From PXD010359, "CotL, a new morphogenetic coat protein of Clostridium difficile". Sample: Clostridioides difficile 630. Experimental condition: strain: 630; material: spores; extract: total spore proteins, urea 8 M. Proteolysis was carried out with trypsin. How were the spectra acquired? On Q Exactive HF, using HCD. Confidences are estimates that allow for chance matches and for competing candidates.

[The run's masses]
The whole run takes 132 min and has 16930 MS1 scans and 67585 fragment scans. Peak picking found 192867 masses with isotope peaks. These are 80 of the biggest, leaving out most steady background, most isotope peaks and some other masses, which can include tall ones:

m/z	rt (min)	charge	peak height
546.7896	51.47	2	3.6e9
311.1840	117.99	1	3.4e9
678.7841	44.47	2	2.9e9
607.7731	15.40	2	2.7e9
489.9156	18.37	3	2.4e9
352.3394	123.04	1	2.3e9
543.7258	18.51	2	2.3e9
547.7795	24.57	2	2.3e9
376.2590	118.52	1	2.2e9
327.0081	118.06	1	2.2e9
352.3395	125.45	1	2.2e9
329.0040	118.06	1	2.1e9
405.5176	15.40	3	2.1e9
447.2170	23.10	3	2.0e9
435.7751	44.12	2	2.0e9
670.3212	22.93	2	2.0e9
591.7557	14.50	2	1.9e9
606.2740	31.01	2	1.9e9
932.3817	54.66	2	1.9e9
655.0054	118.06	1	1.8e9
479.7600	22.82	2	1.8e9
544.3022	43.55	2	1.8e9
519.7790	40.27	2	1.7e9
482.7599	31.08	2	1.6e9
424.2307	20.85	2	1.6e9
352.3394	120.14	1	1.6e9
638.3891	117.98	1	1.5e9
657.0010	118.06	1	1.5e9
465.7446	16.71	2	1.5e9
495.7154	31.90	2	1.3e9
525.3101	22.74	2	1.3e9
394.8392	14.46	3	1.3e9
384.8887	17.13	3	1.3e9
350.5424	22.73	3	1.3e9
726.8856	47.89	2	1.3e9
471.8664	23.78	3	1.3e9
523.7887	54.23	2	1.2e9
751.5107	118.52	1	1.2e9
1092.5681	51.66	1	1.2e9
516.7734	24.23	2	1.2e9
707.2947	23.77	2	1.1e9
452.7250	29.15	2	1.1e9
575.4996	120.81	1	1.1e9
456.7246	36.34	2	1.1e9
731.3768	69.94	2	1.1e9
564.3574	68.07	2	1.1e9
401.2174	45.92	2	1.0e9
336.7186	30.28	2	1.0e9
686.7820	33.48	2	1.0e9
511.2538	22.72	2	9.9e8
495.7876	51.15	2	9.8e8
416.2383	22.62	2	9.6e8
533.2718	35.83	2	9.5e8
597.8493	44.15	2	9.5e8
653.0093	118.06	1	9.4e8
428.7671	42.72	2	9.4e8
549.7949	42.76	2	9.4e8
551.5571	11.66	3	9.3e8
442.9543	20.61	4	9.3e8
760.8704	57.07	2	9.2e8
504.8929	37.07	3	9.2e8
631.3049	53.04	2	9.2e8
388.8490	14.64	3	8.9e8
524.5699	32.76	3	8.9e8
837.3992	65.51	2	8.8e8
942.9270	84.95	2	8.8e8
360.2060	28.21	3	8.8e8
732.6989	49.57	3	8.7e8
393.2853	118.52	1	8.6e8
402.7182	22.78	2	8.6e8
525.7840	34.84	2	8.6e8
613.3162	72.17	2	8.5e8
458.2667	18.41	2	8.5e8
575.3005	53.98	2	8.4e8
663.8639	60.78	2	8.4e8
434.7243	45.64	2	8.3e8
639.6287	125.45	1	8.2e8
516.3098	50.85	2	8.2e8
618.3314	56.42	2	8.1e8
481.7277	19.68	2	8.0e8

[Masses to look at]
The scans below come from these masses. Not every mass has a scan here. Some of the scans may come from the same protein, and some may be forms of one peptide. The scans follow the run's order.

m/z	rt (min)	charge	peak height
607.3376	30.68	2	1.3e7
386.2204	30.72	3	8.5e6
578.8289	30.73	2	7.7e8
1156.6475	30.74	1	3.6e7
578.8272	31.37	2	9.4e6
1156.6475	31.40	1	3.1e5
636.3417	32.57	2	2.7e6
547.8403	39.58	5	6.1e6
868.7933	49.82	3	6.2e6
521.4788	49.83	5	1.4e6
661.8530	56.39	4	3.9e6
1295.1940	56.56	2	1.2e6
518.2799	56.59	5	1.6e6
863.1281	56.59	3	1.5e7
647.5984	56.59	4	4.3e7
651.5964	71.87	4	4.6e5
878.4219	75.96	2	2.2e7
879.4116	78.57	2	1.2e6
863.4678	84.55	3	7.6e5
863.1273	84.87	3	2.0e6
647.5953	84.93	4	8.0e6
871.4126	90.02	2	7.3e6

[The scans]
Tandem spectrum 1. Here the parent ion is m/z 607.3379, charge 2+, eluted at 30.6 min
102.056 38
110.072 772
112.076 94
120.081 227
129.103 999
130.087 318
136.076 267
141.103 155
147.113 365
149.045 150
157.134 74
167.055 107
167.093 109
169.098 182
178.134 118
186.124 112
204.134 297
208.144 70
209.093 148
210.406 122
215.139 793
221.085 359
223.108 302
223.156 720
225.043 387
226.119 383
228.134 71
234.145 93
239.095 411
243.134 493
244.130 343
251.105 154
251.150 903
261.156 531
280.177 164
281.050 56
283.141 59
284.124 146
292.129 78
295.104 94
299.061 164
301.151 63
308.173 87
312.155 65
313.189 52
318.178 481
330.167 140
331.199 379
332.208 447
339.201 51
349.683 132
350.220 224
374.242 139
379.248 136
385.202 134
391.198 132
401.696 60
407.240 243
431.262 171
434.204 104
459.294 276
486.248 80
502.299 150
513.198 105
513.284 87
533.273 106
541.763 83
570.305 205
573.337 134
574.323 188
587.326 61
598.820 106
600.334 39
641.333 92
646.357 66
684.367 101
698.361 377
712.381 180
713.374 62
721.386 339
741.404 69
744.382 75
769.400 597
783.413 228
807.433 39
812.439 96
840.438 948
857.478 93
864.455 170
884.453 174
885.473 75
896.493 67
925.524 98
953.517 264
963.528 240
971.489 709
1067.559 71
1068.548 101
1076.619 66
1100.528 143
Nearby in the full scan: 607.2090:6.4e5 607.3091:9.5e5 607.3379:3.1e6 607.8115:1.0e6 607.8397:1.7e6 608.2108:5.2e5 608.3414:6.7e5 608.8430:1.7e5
Identified fragments: none
Candidate: unidentified

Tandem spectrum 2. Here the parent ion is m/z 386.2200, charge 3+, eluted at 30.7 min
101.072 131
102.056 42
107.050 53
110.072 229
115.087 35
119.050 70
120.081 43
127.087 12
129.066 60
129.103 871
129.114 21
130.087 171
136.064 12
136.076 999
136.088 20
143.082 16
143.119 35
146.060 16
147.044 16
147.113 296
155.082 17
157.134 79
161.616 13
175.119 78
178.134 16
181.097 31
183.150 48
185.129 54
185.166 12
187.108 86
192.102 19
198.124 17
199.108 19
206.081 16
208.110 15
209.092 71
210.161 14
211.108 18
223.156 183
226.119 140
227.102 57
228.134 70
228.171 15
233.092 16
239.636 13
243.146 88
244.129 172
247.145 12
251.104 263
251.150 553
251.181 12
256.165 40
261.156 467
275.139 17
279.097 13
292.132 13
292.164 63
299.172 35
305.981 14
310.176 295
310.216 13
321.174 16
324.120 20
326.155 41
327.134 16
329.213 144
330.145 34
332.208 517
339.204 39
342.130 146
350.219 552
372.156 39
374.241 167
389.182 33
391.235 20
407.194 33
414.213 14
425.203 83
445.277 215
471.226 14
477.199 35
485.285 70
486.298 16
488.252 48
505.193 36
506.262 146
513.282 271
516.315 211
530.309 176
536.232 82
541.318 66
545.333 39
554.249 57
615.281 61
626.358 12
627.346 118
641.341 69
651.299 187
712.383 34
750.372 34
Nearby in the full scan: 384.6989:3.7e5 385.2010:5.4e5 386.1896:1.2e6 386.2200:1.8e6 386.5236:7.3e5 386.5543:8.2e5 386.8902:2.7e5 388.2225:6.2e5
Identified fragments:
- 147.113: y1
- 261.156: y2
- 374.241: y3
- 445.277: y4
- 516.315: y5
- 251.150: b2
- 350.219: b3
- 513.282: b4
- 641.341: b5
- 321.174: b5++
- 712.383: b6
- 129.103: y1-H2O
- 130.087: y1-NH3
- 243.146: y2-H2O
- 244.129: y2-NH3
- 627.346: y6-NH3
- 332.208: b3-H2O
- 223.156: a2
- 485.285: a4
- 115.087: internal-AA-CO
- 143.082: internal-AA
- 157.134: internal-AI-CO
- 185.129: internal-AI
- 228.134: internal-IN
- 256.165: internal-AAI
- 292.132: internal-YQ
- 299.172: internal-AIN
- 101.072: imm Q
- 110.072: imm H
- 136.076: imm Y
Candidate: HLVYQAAINK
Match probability: 0.99
From: Butyryl-CoA dehydrogenase (bcd2, Q18AQ1)
Probable second peptide in the scan: DYKVPEDYK/3 at m/z 386.19, with b2 279.097, y2 310.176, b3 407.194, y3 425.203, b4 506.262, y4 554.249, y5 651.299, y6 750.372

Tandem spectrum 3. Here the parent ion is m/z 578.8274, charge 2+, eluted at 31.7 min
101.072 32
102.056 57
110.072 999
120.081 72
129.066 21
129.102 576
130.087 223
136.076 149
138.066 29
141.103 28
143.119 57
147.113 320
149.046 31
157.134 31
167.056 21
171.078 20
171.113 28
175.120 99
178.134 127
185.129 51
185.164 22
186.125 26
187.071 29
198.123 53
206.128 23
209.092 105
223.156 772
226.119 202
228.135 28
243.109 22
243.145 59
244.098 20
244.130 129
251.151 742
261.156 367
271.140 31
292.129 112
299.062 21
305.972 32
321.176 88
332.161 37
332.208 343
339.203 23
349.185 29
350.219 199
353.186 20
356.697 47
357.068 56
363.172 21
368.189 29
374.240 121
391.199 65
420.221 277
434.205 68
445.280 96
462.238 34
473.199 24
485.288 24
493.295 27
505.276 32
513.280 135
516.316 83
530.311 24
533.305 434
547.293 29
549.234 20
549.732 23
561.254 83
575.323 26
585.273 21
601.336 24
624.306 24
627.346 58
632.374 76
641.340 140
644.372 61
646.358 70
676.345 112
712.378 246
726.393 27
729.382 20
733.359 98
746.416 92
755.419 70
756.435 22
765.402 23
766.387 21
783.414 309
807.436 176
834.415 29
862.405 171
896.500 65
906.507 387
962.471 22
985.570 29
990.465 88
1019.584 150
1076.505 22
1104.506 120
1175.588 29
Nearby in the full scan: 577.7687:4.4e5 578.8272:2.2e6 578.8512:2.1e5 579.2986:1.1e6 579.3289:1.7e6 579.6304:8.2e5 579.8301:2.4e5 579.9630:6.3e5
The same neutral mass as scan 2, at another charge. Recurring here: that scan's b5, b5++, b6, y1, y2, y3, y4 and y5.
Identified fragments:
- 147.113: y1
- 261.156: y2
- 374.240: y3
- 445.280: y4
- 516.316: y5
- 644.372: y6
- 807.436: y7
- 906.507: y8
- 1019.584: y9
- 251.151: b2
- 350.219: b3
- 513.280: b4
- 641.340: b5
- 321.176: b5++
- 712.378: b6
- 356.697: b6++
- 783.414: b7
- 896.500: b8
- 129.102: y1-H2O
- 130.087: y1-NH3
- 243.145: y2-H2O
- 244.130: y2-NH3
- 627.346: y6-NH3
- 332.208: b3-H2O
- 765.402: b7-H2O
- 766.387: b7-NH3
- 223.156: a2
- 485.288: a4
- 755.419: a7
- 157.134: internal-AI-CO
- 185.129: internal-AI
- 228.135: internal-IN
- 271.140: internal-QAA
- 292.129: internal-YQ
- 391.199: internal-VYQ
- 434.205: internal-YQAA
- 462.238: internal-VYQA
- 101.072: imm Q
- 110.072: imm H
- 136.076: imm Y
Candidate: HLVYQAAINK
Match probability: 0.99
From: Butyryl-CoA dehydrogenase (bcd2, Q18AQ1)
Probable second peptide in the scan: LRNEYGEQNVIASSR/3 at m/z 579.30, with y1 175.120, y3 349.185, y4 420.221, y5 533.305, y6 632.374, b5 676.345, b6 733.359, y7 746.416, b7 862.405, b8 990.465, b9 1104.506

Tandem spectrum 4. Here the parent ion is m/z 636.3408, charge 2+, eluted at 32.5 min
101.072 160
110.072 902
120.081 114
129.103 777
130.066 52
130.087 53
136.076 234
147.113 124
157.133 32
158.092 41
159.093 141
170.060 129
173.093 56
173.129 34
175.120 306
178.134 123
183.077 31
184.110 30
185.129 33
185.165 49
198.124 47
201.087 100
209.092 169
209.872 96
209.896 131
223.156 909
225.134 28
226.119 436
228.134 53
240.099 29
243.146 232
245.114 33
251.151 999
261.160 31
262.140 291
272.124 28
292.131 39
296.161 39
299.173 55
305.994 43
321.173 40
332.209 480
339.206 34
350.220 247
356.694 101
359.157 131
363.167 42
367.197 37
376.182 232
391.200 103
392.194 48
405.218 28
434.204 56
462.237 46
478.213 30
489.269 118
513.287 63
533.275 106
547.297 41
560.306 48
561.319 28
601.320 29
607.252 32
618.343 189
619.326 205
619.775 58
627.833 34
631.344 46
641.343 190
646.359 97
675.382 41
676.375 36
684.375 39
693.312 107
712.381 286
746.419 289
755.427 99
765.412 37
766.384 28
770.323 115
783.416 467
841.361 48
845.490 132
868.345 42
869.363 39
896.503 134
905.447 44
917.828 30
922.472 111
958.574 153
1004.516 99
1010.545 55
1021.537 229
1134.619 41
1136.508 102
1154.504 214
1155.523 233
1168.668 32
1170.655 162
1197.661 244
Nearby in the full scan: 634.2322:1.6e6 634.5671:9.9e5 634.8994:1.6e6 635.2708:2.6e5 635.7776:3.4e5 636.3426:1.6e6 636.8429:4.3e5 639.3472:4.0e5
Against scan 3, this peptide measures about 115.03 Da heavier. Shared peaks include scan 3's b3, b4, b5, b5++, b6, b6++, b7 and b8. Shifted by that mass: that scan's y1 to 262.140 (y2 here), y2 to 376.182 (y3 here), y3 to 489.269 (y4 here), y4 to 560.306 (y5 here), y5 to 631.344 (y6 here).
Identified fragments:
- 262.140: y2
- 376.182: y3
- 489.269: y4
- 560.306: y5
- 631.344: y6
- 922.472: y8
- 1021.537: y9
- 1134.619: y10
- 251.151: b2
- 350.220: b3
- 513.287: b4
- 641.343: b5
- 321.173: b5++
- 712.381: b6
- 356.694: b6++
- 783.416: b7
- 896.503: b8
- 1010.545: b9
- 245.114: y2-NH3
- 359.157: y3-NH3
- 905.447: y8-NH3
- 1004.516: y9-NH3
- 332.209: b3-H2O
- 765.412: b7-H2O
- 766.384: b7-NH3
- 223.156: a2
- 755.427: a7
- 627.833: precursor-NH3++
- 157.133: internal-AI-CO
- 185.129: internal-AI
- 228.134: internal-IN
- 243.146: internal-NK
- 292.131: internal-YQ
- 299.173: internal-AIN
- 363.167: internal-YQA
- 391.200: internal-VYQ
- 434.204: internal-YQAA
- 462.237: internal-VYQA
- 101.072: imm Q
- 110.072: imm H
- 136.076: imm Y
Candidate: HLVYQAAINKD
Match probability: 0.99
From: Butyryl-CoA dehydrogenase (bcd2, Q18AQ1)

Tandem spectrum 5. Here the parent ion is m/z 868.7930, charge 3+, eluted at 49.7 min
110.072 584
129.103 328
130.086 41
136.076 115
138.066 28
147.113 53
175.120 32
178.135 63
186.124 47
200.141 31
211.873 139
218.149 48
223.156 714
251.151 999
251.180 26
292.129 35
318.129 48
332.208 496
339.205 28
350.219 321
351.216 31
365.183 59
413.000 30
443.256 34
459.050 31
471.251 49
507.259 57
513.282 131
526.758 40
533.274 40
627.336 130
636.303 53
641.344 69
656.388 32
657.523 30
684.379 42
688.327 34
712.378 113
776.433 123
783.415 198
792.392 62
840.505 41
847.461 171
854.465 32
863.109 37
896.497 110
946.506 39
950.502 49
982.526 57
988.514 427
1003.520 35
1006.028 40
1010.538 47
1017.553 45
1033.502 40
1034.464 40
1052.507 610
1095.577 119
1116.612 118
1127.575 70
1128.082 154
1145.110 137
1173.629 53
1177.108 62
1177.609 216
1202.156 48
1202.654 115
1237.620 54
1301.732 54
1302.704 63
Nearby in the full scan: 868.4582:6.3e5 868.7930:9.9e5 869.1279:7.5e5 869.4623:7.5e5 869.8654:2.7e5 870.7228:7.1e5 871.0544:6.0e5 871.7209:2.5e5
Identified fragments:
- 147.113: y1
- 218.149: y2
- 365.183: y3
- 507.259: y5
- 636.303: y6
- 792.392: y8
- 1052.507: y10
- 526.758: y10++
- 1237.620: y12
- 946.506: y18++
- 1127.575: y21++
- 1177.108: y22++
- 251.151: b2
- 350.219: b3
- 513.282: b4
- 641.344: b5
- 712.378: b6
- 783.415: b7
- 896.497: b8
- 1010.538: b9
- 627.336: b11++
- 776.433: b14++
- 129.103: y1-H2O
- 130.086: y1-NH3
- 200.141: y2-H2O
- 988.514: y10-CH4SO
- 1173.629: y12-CH4SO
- 1095.577: y21-CH4SO++
- 1145.110: y22-CH4SO++
- 332.208: b3-H2O
- 223.156: a2
- 684.379: a6
- 186.124: internal-GK
- 292.129: internal-YQ
- 110.072: imm H
- 136.076: imm Y
- 1128.082: y21++ 13C
- 1177.609: y22++ 13C
Candidate: HLVYQAAINKDLGKPYGVEAAM[Oxidation]AK picked at isotope +1
Match probability: 0.99
From: Butyryl-CoA dehydrogenase (bcd2, Q18AQ1)

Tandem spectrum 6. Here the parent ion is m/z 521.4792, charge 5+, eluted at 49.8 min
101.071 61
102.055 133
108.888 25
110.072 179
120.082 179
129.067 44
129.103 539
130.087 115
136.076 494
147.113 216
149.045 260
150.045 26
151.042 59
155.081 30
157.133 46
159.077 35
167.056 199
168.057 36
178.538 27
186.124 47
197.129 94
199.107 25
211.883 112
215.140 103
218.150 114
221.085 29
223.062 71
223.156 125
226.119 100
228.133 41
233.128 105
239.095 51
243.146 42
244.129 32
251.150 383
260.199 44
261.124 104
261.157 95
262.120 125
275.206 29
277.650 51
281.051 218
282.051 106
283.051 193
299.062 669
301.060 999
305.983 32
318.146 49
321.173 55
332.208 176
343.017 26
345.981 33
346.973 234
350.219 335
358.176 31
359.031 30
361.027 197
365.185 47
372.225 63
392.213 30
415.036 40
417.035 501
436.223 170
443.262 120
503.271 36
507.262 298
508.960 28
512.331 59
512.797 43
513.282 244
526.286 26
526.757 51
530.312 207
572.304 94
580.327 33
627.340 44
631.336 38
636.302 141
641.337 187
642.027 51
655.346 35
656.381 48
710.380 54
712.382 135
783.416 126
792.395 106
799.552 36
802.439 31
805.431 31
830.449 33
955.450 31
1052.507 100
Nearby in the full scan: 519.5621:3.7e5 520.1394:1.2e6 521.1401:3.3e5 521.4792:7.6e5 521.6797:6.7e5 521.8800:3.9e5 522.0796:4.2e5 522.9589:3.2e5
Against scan 4, the neutral mass is about 1331.69 Da heavier. The peaks in common include scan 4's b2, b3, b4, b5, b5++, b6 and b7.
Identified fragments:
- 147.113: y1
- 218.150: y2
- 365.185: y3
- 436.223: y4
- 507.262: y5
- 636.302: y6
- 792.395: y8
- 955.450: y9
- 1052.507: y10
- 526.757: y10++
- 631.336: y18+++
- 251.150: b2
- 350.219: b3
- 513.282: b4
- 641.337: b5
- 321.173: b5++
- 712.382: b6
- 783.416: b7
- 392.213: b7++
- 627.340: b11++
- 129.103: y1-H2O
- 130.087: y1-NH3
- 372.225: y4-CH4SO
- 443.262: y5-CH4SO
- 572.304: y6-CH4SO
- 332.208: b3-H2O
- 223.156: a2
- 318.146: internal-PYG
- 101.071: imm Q
- 102.055: imm E
- 110.072: imm H
- 136.076: imm Y
Candidate: HLVYQAAINKDLGKPYGVEAAM[Oxidation]AK
Match probability: 0.99
From: Butyryl-CoA dehydrogenase (bcd2, Q18AQ1)

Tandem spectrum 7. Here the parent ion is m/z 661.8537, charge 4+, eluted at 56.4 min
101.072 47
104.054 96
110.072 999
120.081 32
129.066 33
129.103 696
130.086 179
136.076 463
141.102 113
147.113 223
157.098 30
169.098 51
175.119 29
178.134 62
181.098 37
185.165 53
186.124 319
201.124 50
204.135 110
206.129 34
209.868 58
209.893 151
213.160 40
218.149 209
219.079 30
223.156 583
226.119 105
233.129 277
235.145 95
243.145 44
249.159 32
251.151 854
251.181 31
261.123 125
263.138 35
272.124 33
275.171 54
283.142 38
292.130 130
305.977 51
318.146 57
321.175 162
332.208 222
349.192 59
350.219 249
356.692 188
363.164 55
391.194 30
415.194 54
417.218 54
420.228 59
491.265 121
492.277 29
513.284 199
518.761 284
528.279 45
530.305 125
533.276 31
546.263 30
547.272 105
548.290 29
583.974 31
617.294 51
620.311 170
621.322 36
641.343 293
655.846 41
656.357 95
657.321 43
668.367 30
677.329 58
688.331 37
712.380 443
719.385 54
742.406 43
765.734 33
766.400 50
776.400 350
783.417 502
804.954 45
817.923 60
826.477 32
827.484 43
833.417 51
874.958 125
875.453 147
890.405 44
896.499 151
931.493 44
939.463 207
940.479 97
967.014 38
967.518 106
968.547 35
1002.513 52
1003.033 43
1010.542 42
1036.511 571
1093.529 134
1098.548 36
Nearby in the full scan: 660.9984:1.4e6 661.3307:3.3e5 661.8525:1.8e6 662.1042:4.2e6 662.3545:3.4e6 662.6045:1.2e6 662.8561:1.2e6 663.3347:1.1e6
Against scan 6, this peptide measures about 41.03 Da heavier. Shared peaks include scan 6's b3, b4, b5, b5++, b6, b7, y1 and y2.
Identified fragments:
- 147.113: y1
- 218.149: y2
- 349.192: y3
- 420.228: y4
- 491.265: y5
- 620.311: y6
- 719.385: y7
- 776.400: y8
- 939.463: y9
- 1036.511: y10
- 518.761: y10++
- 817.923: y15++
- 874.958: y16++
- 931.493: y17++
- 967.014: y18++
- 765.734: y21+++
- 251.151: b2
- 350.219: b3
- 513.284: b4
- 641.343: b5
- 321.175: b5++
- 712.380: b6
- 356.692: b6++
- 783.417: b7
- 896.499: b8
- 1010.542: b9
- 655.846: b11++
- 804.954: b14++
- 742.406: b20+++
- 129.103: y1-H2O
- 130.086: y1-NH3
- 201.124: y2-NH3
- 332.208: b3-H2O
- 766.400: b7-NH3
- 223.156: a2
- 157.098: internal-GV
- 185.165: internal-LV-CO
- 186.124: internal-GK
- 213.160: internal-LV
- 233.129: internal-PY-CO
- 235.145: internal-VY-CO
- 261.123: internal-PY
- 263.138: internal-VY
- 272.124: internal-EAA
- 292.130: internal-YQ
- 318.146: internal-PYG
- 415.194: internal-NK[Carbamidomethyl]D
- 528.279: internal-INK[Carbamidomethyl]D
- 617.294: internal-PYGVEA
- 101.072: imm Q
- 104.054: imm M
- 110.072: imm H
- 136.076: imm Y
- 875.453: y16++ 13C
Candidate: HLVYQAAINK[Carbamidomethyl]DLGKPYGVEAAMAK
Match probability: 0.55
Not ruled out: HLVYQAAINKD[Carbamidomethyl]LGKPYGVEAAMAK (prob. 0.10); HLVYQAAINKDLGK[Carbamidomethyl]PYGVEAAMAK (prob. 0.05)
The peaks do not settle the modification site.
From: Butyryl-CoA dehydrogenase (bcd2, Q18AQ1), if the peptide is right

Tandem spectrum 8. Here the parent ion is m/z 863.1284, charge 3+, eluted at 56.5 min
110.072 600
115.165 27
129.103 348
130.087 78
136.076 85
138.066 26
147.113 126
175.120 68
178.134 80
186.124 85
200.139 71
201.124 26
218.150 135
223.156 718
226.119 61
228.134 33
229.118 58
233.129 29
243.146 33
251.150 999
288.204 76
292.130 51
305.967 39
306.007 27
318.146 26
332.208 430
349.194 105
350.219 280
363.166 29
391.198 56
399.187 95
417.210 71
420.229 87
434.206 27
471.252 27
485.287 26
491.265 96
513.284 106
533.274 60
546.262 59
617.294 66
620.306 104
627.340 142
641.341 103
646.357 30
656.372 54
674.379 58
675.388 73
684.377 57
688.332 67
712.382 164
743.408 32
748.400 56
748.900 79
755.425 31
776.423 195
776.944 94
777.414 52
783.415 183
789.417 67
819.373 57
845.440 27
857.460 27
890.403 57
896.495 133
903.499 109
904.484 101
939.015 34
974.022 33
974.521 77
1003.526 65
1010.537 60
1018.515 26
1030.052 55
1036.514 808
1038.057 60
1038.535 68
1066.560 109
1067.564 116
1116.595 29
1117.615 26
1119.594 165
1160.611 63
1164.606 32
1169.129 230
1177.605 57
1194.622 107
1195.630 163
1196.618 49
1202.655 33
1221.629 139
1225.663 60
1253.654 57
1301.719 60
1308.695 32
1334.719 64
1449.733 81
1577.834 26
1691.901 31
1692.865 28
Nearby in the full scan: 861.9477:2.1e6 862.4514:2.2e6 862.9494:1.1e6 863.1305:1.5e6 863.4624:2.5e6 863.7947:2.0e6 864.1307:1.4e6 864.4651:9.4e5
Against scan 6, this peptide measures about 16.00 Da lighter. The peaks in common include scan 6's b3, b4, b5, b6, b7, b11++, y1 and y2. Moved by the same mass: scan 6's y3 to 349.194, y4 to 420.229, y5 to 491.265, y6 to 620.306, y10 to 1036.514.
Identified fragments:
- 147.113: y1
- 218.150: y2
- 349.194: y3
- 420.229: y4
- 491.265: y5
- 620.306: y6
- 1036.514: y10
- 1164.606: y11
- 1221.629: y12
- 1334.719: y13
- 1449.733: y14
- 1577.834: y15
- 789.417: y15++
- 1691.901: y16
- 974.022: y19++
- 1038.057: y20++
- 1119.594: y21++
- 1169.129: y22++
- 1225.663: y23++
- 251.150: b2
- 350.219: b3
- 513.284: b4
- 641.341: b5
- 712.382: b6
- 783.415: b7
- 896.495: b8
- 1010.537: b9
- 1253.654: b11
- 627.340: b11++
- 776.423: b14++
- 129.103: y1-H2O
- 130.087: y1-NH3
- 200.139: y2-H2O
- 201.124: y2-NH3
- 1018.515: y10-H2O
- 1160.611: y22-NH3++
- 332.208: b3-H2O
- 223.156: a2
- 485.287: a4
- 755.425: a7
- 857.460: precursor-NH3+++
- 186.124: internal-GK
- 228.134: internal-IN
- 229.118: internal-DL
- 243.146: internal-NK
- 292.130: internal-YQ
- 318.146: internal-PYG
- 363.166: internal-YQA
- 391.198: internal-VYQ
- 417.210: internal-PYGV
- 434.206: internal-YQAA
- 617.294: internal-PYGVEA
- 110.072: imm H
- 136.076: imm Y
- 974.521: y19++ 13C
Candidate: HLVYQAAINKDLGKPYGVEAAMAK
Match probability: 0.99
From: Butyryl-CoA dehydrogenase (bcd2, Q18AQ1)

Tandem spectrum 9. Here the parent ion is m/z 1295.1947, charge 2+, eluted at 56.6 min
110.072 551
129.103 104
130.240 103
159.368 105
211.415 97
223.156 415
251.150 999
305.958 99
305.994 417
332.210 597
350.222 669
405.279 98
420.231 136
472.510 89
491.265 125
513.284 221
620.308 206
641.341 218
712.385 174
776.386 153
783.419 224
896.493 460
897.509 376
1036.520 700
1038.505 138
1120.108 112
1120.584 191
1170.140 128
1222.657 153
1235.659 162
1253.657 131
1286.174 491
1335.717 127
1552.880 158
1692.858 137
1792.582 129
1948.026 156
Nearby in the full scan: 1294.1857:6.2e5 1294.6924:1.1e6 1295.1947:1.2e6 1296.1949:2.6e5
Identified fragments:
- 420.231: y4
- 491.265: y5
- 620.308: y6
- 776.386: y8
- 1036.520: y10
- 251.150: b2
- 350.222: b3
- 513.284: b4
- 641.341: b5
- 712.385: b6
- 783.419: b7
- 896.493: b8
- 1253.657: b11
- 1120.108: b21++
- 129.103: y1-H2O
- 332.210: b3-H2O
- 1235.659: b11-H2O
- 223.156: a2
- 110.072: imm H
Candidate: HLVYQAAINKDLGKPYGVEAAMAK picked at isotope +2
Match probability: 0.99
From: Butyryl-CoA dehydrogenase (bcd2, Q18AQ1)

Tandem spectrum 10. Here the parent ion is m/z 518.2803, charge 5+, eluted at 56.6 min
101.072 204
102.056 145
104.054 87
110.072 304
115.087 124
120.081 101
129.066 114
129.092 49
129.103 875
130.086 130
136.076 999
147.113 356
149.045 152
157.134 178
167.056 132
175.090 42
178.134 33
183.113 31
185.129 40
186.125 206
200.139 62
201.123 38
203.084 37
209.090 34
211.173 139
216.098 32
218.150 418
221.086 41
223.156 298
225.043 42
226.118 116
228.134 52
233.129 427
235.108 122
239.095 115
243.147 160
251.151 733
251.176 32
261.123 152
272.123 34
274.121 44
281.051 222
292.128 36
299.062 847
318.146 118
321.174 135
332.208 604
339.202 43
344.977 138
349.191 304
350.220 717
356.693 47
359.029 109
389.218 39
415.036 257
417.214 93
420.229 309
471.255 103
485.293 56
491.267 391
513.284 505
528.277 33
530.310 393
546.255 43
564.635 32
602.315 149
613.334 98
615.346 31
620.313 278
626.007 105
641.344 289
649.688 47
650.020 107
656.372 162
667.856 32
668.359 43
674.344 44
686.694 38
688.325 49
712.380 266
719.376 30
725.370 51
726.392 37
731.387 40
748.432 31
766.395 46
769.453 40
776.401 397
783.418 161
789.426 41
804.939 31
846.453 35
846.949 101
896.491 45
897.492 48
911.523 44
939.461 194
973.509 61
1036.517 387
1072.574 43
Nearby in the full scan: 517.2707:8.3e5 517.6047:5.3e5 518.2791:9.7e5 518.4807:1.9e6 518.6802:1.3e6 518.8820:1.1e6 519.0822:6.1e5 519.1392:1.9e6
Same neutral mass as scan 8, in a different charge state and at about the same time. Shared peaks include scan 8's y1, y2, y3, y4, y5, y6, y10 and y15++.
Identified fragments:
- 147.113: y1
- 218.150: y2
- 349.191: y3
- 420.229: y4
- 491.267: y5
- 620.313: y6
- 719.376: y7
- 776.401: y8
- 939.461: y9
- 1036.517: y10
- 667.856: y13++
- 725.370: y14++
- 789.426: y15++
- 846.453: y16++
- 564.635: y16+++
- 626.007: y18+++
- 649.688: y19+++
- 251.151: b2
- 350.220: b3
- 513.284: b4
- 641.344: b5
- 321.174: b5++
- 712.380: b6
- 356.693: b6++
- 783.418: b7
- 896.491: b8
- 129.103: y1-H2O
- 130.086: y1-NH3
- 200.139: y2-H2O
- 201.123: y2-NH3
- 332.208: b3-H2O
- 766.395: b7-NH3
- 897.492: b16-H2O++
- 223.156: a2
- 157.134: internal-AI-CO
- 175.090: internal-AM-CO
- 185.129: internal-AI
- 186.125: internal-GK
- 203.084: internal-AM
- 228.134: internal-IN
- 233.129: internal-PY-CO
- 243.147: internal-NK
- 261.123: internal-PY
- 272.123: internal-EAA
- 274.121: internal-AAM
- 292.128: internal-YQ
- 318.146: internal-PYG
- 389.218: internal-KPY
- 417.214: internal-PYGV
- 471.255: internal-INKD
- 546.255: internal-PYGVE
- 101.072: imm Q
- 102.056: imm E
- 104.054: imm M
- 110.072: imm H
- 136.076: imm Y
- 650.020: y19+++ 13C
- 668.359: y13++ 13C
Candidate: HLVYQAAINKDLGKPYGVEAAMAK
Match probability: 0.99
From: Butyryl-CoA dehydrogenase (bcd2, Q18AQ1)

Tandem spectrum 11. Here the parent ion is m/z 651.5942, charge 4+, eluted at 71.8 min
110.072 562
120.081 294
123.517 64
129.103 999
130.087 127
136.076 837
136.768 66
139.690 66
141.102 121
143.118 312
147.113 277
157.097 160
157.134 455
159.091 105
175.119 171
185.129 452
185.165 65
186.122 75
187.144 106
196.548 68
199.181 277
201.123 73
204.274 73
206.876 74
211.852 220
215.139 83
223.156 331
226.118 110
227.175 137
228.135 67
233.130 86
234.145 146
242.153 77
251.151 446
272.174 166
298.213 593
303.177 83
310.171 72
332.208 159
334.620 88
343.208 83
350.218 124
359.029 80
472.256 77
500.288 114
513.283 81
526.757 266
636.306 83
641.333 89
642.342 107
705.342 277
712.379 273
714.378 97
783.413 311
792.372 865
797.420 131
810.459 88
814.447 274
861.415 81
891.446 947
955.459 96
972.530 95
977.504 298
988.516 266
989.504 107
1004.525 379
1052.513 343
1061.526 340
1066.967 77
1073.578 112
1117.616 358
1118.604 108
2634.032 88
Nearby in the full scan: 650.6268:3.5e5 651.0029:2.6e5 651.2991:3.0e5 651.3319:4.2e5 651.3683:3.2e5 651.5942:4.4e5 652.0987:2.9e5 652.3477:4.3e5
The same neutral mass as scan 6, in a different charge state, but 22 min later. Shared peaks include scan 6's b5, b6, b7, y1, y6, y9, y10 and y10++.
Identified fragments:
- 147.113: y1
- 636.306: y6
- 955.459: y9
- 1052.513: y10
- 526.757: y10++
- 797.420: y15++
- 251.151: b2
- 350.218: b3
- 513.283: b4
- 641.333: b5
- 712.379: b6
- 783.413: b7
- 129.103: y1-H2O
- 130.087: y1-NH3
- 201.123: y2-NH3
- 988.516: y10-CH4SO
- 332.208: b3-H2O
- 223.156: a2
- 110.072: imm H
- 136.076: imm Y
Candidate: HLVYQAAINKDLGKPYGVEAAM[Oxidation]AK
Match probability: 0.90
From: Butyryl-CoA dehydrogenase (bcd2, Q18AQ1)
Probable second peptide in the scan: AILIVSGLEGDSK/2 at m/z 651.37, with b2 185.129, y2 234.145, b3 298.213, y7 705.342, y8 792.372, y9 891.446, y10 1004.525, y11 1117.616

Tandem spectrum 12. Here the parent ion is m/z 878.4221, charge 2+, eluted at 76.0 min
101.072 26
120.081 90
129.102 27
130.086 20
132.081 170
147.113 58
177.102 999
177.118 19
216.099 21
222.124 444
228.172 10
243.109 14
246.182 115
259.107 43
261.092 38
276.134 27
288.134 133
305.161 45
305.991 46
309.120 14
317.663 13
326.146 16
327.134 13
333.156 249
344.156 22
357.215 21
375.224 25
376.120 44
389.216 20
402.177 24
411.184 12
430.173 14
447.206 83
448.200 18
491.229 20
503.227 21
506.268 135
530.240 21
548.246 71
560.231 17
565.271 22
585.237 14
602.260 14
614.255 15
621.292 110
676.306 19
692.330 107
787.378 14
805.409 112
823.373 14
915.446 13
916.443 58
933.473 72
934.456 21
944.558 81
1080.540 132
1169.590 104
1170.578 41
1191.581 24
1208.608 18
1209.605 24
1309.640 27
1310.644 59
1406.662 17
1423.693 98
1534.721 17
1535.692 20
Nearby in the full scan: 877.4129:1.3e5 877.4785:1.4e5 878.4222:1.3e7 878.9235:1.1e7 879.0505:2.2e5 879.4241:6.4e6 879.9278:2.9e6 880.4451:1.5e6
Identified fragments:
- 147.113: y1
- 246.182: y2
- 375.224: y3
- 506.268: y4
- 621.292: y5
- 692.330: y6
- 805.409: y7
- 933.473: y8
- 1080.540: y9
- 1208.608: y10
- 1309.640: y11
- 1423.693: y12
- 333.156: b2
- 548.246: b4
- 676.306: b5
- 823.373: b6
- 129.102: y1-H2O
- 130.086: y1-NH3
- 228.172: y2-H2O
- 357.215: y3-H2O
- 916.443: y8-NH3
- 1191.581: y10-NH3
- 1406.662: y12-NH3
- 1534.721: y13-NH3
- 430.173: b3-NH3
- 530.240: b4-H2O
- 177.102: a1
- 305.161: a2
- 216.099: internal-NT
- 243.109: internal-QN
- 261.092: internal-ME
- 276.134: internal-QF
- 326.146: internal-QNT-H2O
- 344.156: internal-QNT
- 376.120: internal-DME
- 389.216: internal-FQL
- 491.229: internal-NTQF
- 101.072: imm Q
- 120.081: imm F
- 1209.605: y10 13C
Candidate: [Carbamidomethyl]-FQNTQFQLADMEVK
Match probability: 0.70
From: Butyryl-CoA dehydrogenase (bcd2, Q18AQ1), if the peptide is right

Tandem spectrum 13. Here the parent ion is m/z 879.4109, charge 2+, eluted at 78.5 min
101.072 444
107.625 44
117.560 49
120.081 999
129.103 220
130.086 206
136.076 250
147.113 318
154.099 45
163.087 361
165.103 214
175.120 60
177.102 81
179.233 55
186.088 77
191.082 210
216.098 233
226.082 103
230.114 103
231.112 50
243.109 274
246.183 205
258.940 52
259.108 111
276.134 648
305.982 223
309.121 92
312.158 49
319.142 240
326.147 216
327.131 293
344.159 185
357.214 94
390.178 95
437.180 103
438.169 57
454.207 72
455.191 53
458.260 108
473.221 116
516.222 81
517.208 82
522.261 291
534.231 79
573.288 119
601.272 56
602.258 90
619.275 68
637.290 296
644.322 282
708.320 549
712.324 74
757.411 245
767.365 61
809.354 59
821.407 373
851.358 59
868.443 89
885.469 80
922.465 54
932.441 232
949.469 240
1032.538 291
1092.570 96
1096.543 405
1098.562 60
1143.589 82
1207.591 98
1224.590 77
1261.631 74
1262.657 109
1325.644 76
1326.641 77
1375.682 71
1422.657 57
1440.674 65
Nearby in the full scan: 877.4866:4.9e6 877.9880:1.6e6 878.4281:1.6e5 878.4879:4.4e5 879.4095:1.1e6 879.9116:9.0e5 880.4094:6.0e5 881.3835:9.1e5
Identified fragments:
- 147.113: y1
- 246.183: y2
- 522.261: y4
- 637.290: y5
- 708.320: y6
- 821.407: y7
- 949.469: y8
- 1096.543: y9
- 1224.590: y10
- 1325.644: y11
- 191.082: b1
- 319.142: b2
- 534.231: b4
- 809.354: b6
- 129.103: y1-H2O
- 130.086: y1-NH3
- 357.214: y3-H2O
- 458.260: y4-CH4SO
- 573.288: y5-CH4SO
- 619.275: y5-H2O
- 644.322: y6-CH4SO
- 757.411: y7-CH4SO
- 885.469: y8-CH4SO
- 932.441: y8-NH3
- 1032.538: y9-CH4SO
- 1375.682: y12-CH4SO
- 1422.657: y12-NH3
- 516.222: b4-H2O
- 517.208: b4-NH3
- 163.087: a1
- 216.098: internal-NT
- 230.114: internal-TQ
- 243.109: internal-QN
- 276.134: internal-QF
- 326.147: internal-QNT-H2O
- 344.159: internal-QNT
- 101.072: imm Q
- 120.081: imm F
- 1326.641: y11 13C
Candidate: [Carbamyl]-FQNTQFQLADM[Oxidation]EVK
Match probability: 0.85
From: Butyryl-CoA dehydrogenase (bcd2, Q18AQ1)

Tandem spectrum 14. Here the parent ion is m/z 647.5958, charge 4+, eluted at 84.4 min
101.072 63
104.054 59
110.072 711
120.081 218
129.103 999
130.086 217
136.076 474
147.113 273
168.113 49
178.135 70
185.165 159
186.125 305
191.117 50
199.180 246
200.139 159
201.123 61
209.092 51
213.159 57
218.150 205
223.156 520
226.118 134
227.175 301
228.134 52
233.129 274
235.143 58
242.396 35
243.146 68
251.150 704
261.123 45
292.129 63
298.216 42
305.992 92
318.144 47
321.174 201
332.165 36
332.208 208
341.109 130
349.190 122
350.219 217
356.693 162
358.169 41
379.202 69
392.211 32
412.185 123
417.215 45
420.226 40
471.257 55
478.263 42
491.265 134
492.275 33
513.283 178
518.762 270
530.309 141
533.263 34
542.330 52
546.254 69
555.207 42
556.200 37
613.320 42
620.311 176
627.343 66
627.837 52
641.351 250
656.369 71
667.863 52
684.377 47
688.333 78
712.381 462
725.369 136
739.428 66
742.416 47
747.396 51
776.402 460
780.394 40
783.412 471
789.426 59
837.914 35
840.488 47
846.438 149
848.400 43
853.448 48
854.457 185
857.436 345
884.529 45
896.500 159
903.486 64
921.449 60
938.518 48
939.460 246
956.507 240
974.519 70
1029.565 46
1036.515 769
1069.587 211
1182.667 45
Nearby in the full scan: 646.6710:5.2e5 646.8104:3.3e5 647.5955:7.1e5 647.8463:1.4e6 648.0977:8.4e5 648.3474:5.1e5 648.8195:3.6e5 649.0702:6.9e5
Same neutral mass as scan 8, in a different charge state, but 28 min later. Shared peaks include scan 8's y1, y2, y3, y4, y5, y6, y10 and y15++.
Identified fragments:
- 147.113: y1
- 218.150: y2
- 349.190: y3
- 420.226: y4
- 491.265: y5
- 620.311: y6
- 776.402: y8
- 939.460: y9
- 1036.515: y10
- 518.762: y10++
- 667.863: y13++
- 725.369: y14++
- 789.426: y15++
- 846.438: y16++
- 251.150: b2
- 350.219: b3
- 513.283: b4
- 321.174: b5++
- 712.381: b6
- 356.693: b6++
- 783.412: b7
- 392.211: b7++
- 896.500: b8
- 627.343: b11++
- 129.103: y1-H2O
- 130.086: y1-NH3
- 200.139: y2-H2O
- 201.123: y2-NH3
- 332.165: y3-NH3
- 921.449: y9-H2O
- 332.208: b3-H2O
- 223.156: a2
- 185.165: internal-LV-CO
- 186.125: internal-GK
- 213.159: internal-LV
- 228.134: internal-IN
- 233.129: internal-PY-CO
- 243.146: internal-NK
- 261.123: internal-PY
- 292.129: internal-YQ
- 318.144: internal-PYG
- 417.215: internal-PYGV
- 471.257: internal-INKD
- 546.254: internal-PYGVE
- 101.072: imm Q
- 104.054: imm M
- 110.072: imm H
- 136.076: imm Y
Candidate: HLVYQAAINKDLGKPYGVEAAMAK
Match probability: 0.99
From: Butyryl-CoA dehydrogenase (bcd2, Q18AQ1)

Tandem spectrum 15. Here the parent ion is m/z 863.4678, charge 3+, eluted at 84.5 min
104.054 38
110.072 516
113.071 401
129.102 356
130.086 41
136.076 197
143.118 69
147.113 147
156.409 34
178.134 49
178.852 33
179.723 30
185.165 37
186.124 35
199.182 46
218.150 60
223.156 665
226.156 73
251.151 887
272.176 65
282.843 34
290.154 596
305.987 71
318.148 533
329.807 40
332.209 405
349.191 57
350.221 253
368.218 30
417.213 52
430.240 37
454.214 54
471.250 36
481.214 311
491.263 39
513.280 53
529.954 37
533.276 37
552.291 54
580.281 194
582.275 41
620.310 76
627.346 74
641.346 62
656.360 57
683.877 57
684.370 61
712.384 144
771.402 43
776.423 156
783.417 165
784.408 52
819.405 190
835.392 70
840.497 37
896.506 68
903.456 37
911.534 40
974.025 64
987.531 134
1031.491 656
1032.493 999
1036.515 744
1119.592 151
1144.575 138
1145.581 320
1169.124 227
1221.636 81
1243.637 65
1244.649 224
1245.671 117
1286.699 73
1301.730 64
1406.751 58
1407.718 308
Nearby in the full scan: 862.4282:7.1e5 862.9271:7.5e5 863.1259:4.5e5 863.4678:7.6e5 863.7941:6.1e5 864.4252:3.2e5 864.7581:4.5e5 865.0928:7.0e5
Identified fragments:
- 147.113: y1
- 218.150: y2
- 349.191: y3
- 491.263: y5
- 620.310: y6
- 1036.515: y10
- 1221.636: y12
- 974.025: y19++
- 1119.592: y21++
- 1169.124: y22++
- 251.151: b2
- 350.221: b3
- 513.280: b4
- 641.346: b5
- 712.384: b6
- 783.417: b7
- 896.506: b8
- 627.346: b11++
- 683.877: b12++
- 776.423: b14++
- 129.102: y1-H2O
- 130.086: y1-NH3
- 332.209: b3-H2O
- 1406.751: b13-NH3
- 223.156: a2
- 186.124: internal-GK
- 226.156: internal-KP
- 318.148: internal-PYG
- 417.213: internal-PYGV
- 104.054: imm M
- 110.072: imm H
- 136.076: imm Y
Candidate: HLVYQAAINKDLGKPYGVEAAMAK picked at isotope +1
Match probability: 0.90
From: Butyryl-CoA dehydrogenase (bcd2, Q18AQ1)

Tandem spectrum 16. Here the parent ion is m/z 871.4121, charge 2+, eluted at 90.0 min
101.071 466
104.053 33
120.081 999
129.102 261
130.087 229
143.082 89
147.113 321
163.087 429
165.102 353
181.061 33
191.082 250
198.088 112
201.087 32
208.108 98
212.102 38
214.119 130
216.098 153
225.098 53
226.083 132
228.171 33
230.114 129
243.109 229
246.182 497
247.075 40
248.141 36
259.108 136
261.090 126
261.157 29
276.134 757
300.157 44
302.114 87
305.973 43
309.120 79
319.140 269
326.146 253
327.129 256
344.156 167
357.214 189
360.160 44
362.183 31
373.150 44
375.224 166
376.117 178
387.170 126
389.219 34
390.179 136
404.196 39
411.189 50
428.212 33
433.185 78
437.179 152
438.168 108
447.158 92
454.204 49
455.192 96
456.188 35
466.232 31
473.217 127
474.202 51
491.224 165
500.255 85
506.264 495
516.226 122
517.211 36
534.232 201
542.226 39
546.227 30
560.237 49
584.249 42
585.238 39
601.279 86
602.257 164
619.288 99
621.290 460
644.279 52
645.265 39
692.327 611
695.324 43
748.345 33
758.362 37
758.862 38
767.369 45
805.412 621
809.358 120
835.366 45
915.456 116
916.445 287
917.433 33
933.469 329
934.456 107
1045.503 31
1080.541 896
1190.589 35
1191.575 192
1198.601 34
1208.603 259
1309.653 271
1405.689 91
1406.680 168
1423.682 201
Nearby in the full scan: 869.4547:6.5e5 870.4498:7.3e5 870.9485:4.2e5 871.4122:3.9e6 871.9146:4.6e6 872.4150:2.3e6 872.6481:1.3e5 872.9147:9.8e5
Relative to scan 13, the neutral mass is about 16.00 Da lighter. Shared peaks include scan 13's b1, b2, b4, b6, y1 and y2. Moved by the same mass: scan 13's y4 to 506.264, y5 to 621.290, y6 to 692.327, y7 to 805.412, y8 to 933.469.
Identified fragments:
- 147.113: y1
- 246.182: y2
- 375.224: y3
- 506.264: y4
- 621.290: y5
- 692.327: y6
- 805.412: y7
- 933.469: y8
- 1080.541: y9
- 1208.603: y10
- 1309.653: y11
- 1423.682: y12
- 191.082: b1
- 319.140: b2
- 433.185: b3
- 534.232: b4
- 809.358: b6
- 129.102: y1-H2O
- 130.087: y1-NH3
- 228.171: y2-H2O
- 357.214: y3-H2O
- 915.456: y8-H2O
- 916.445: y8-NH3
- 1190.589: y10-H2O
- 1191.575: y10-NH3
- 1405.689: y12-H2O
- 767.369: y13-H2O++
- 302.114: b2-NH3
- 644.279: b5-H2O
- 645.265: b5-NH3
- 163.087: a1
- 198.088: internal-NT-H2O
- 212.102: internal-TQ-H2O
- 216.098: internal-NT
- 230.114: internal-TQ
- 243.109: internal-QN
- 247.075: internal-DM
- 248.141: internal-QF-CO
- 261.090: internal-ME
- 276.134: internal-QF
- 300.157: internal-LAD
- 326.146: internal-QNT-H2O
- 344.156: internal-QNT
- 360.160: internal-MEV
- 376.117: internal-DME
- 389.219: internal-FQL
- 404.196: internal-QFQ
- 428.212: internal-QLAD
- 447.158: internal-ADME
- 491.224: internal-NTQF
- 101.071: imm Q
- 104.053: imm M
- 120.081: imm F
Candidate: [Carbamyl]-FQNTQFQLADMEVK
Match probability: 0.85
From: Butyryl-CoA dehydrogenase (bcd2, Q18AQ1)

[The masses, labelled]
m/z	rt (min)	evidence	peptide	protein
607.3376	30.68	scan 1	unknown	-
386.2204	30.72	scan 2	HLVYQAAINK	bcd2
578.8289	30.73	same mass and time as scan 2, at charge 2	HLVYQAAINK	bcd2
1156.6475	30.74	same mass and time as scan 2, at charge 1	HLVYQAAINK	bcd2
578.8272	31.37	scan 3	HLVYQAAINK	bcd2
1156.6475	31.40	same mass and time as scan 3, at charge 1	HLVYQAAINK	bcd2
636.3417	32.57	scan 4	HLVYQAAINKD	bcd2
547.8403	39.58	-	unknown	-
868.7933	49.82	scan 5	HLVYQAAINKDLGKPYGVEAAM[Oxidation]AK picked at isotope +1	bcd2
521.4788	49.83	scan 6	HLVYQAAINKDLGKPYGVEAAM[Oxidation]AK	bcd2
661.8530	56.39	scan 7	HLVYQAAINK[Carbamidomethyl]DLGKPYGVEAAMAK (uncertain)	bcd2, if the peptide is right
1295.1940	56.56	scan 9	HLVYQAAINKDLGKPYGVEAAMAK picked at isotope +2	bcd2
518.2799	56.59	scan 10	HLVYQAAINKDLGKPYGVEAAMAK	bcd2
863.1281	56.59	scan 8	HLVYQAAINKDLGKPYGVEAAMAK	bcd2
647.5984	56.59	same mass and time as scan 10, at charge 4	HLVYQAAINKDLGKPYGVEAAMAK	bcd2
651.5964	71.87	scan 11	HLVYQAAINKDLGKPYGVEAAM[Oxidation]AK	bcd2
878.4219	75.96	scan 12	[Carbamidomethyl]-FQNTQFQLADMEVK (uncertain)	bcd2, if the peptide is right
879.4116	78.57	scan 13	[Carbamyl]-FQNTQFQLADM[Oxidation]EVK	bcd2
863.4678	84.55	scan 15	HLVYQAAINKDLGKPYGVEAAMAK picked at isotope +1	bcd2
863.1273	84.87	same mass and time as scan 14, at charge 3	HLVYQAAINKDLGKPYGVEAAMAK	bcd2
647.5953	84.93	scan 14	HLVYQAAINKDLGKPYGVEAAMAK	bcd2
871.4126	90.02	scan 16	[Carbamyl]-FQNTQFQLADMEVK	bcd2

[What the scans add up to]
- Scans 2, 3, 4, 5, 6, 8, 9, 10, 11, 13, 14, 15 and 16: 4 peptides of Butyryl-CoA dehydrogenase (bcd2, Q18AQ1). These scans cover residues 277-290 and 296-319 of its 378 residues. Scans 7 and 12 may belong here too.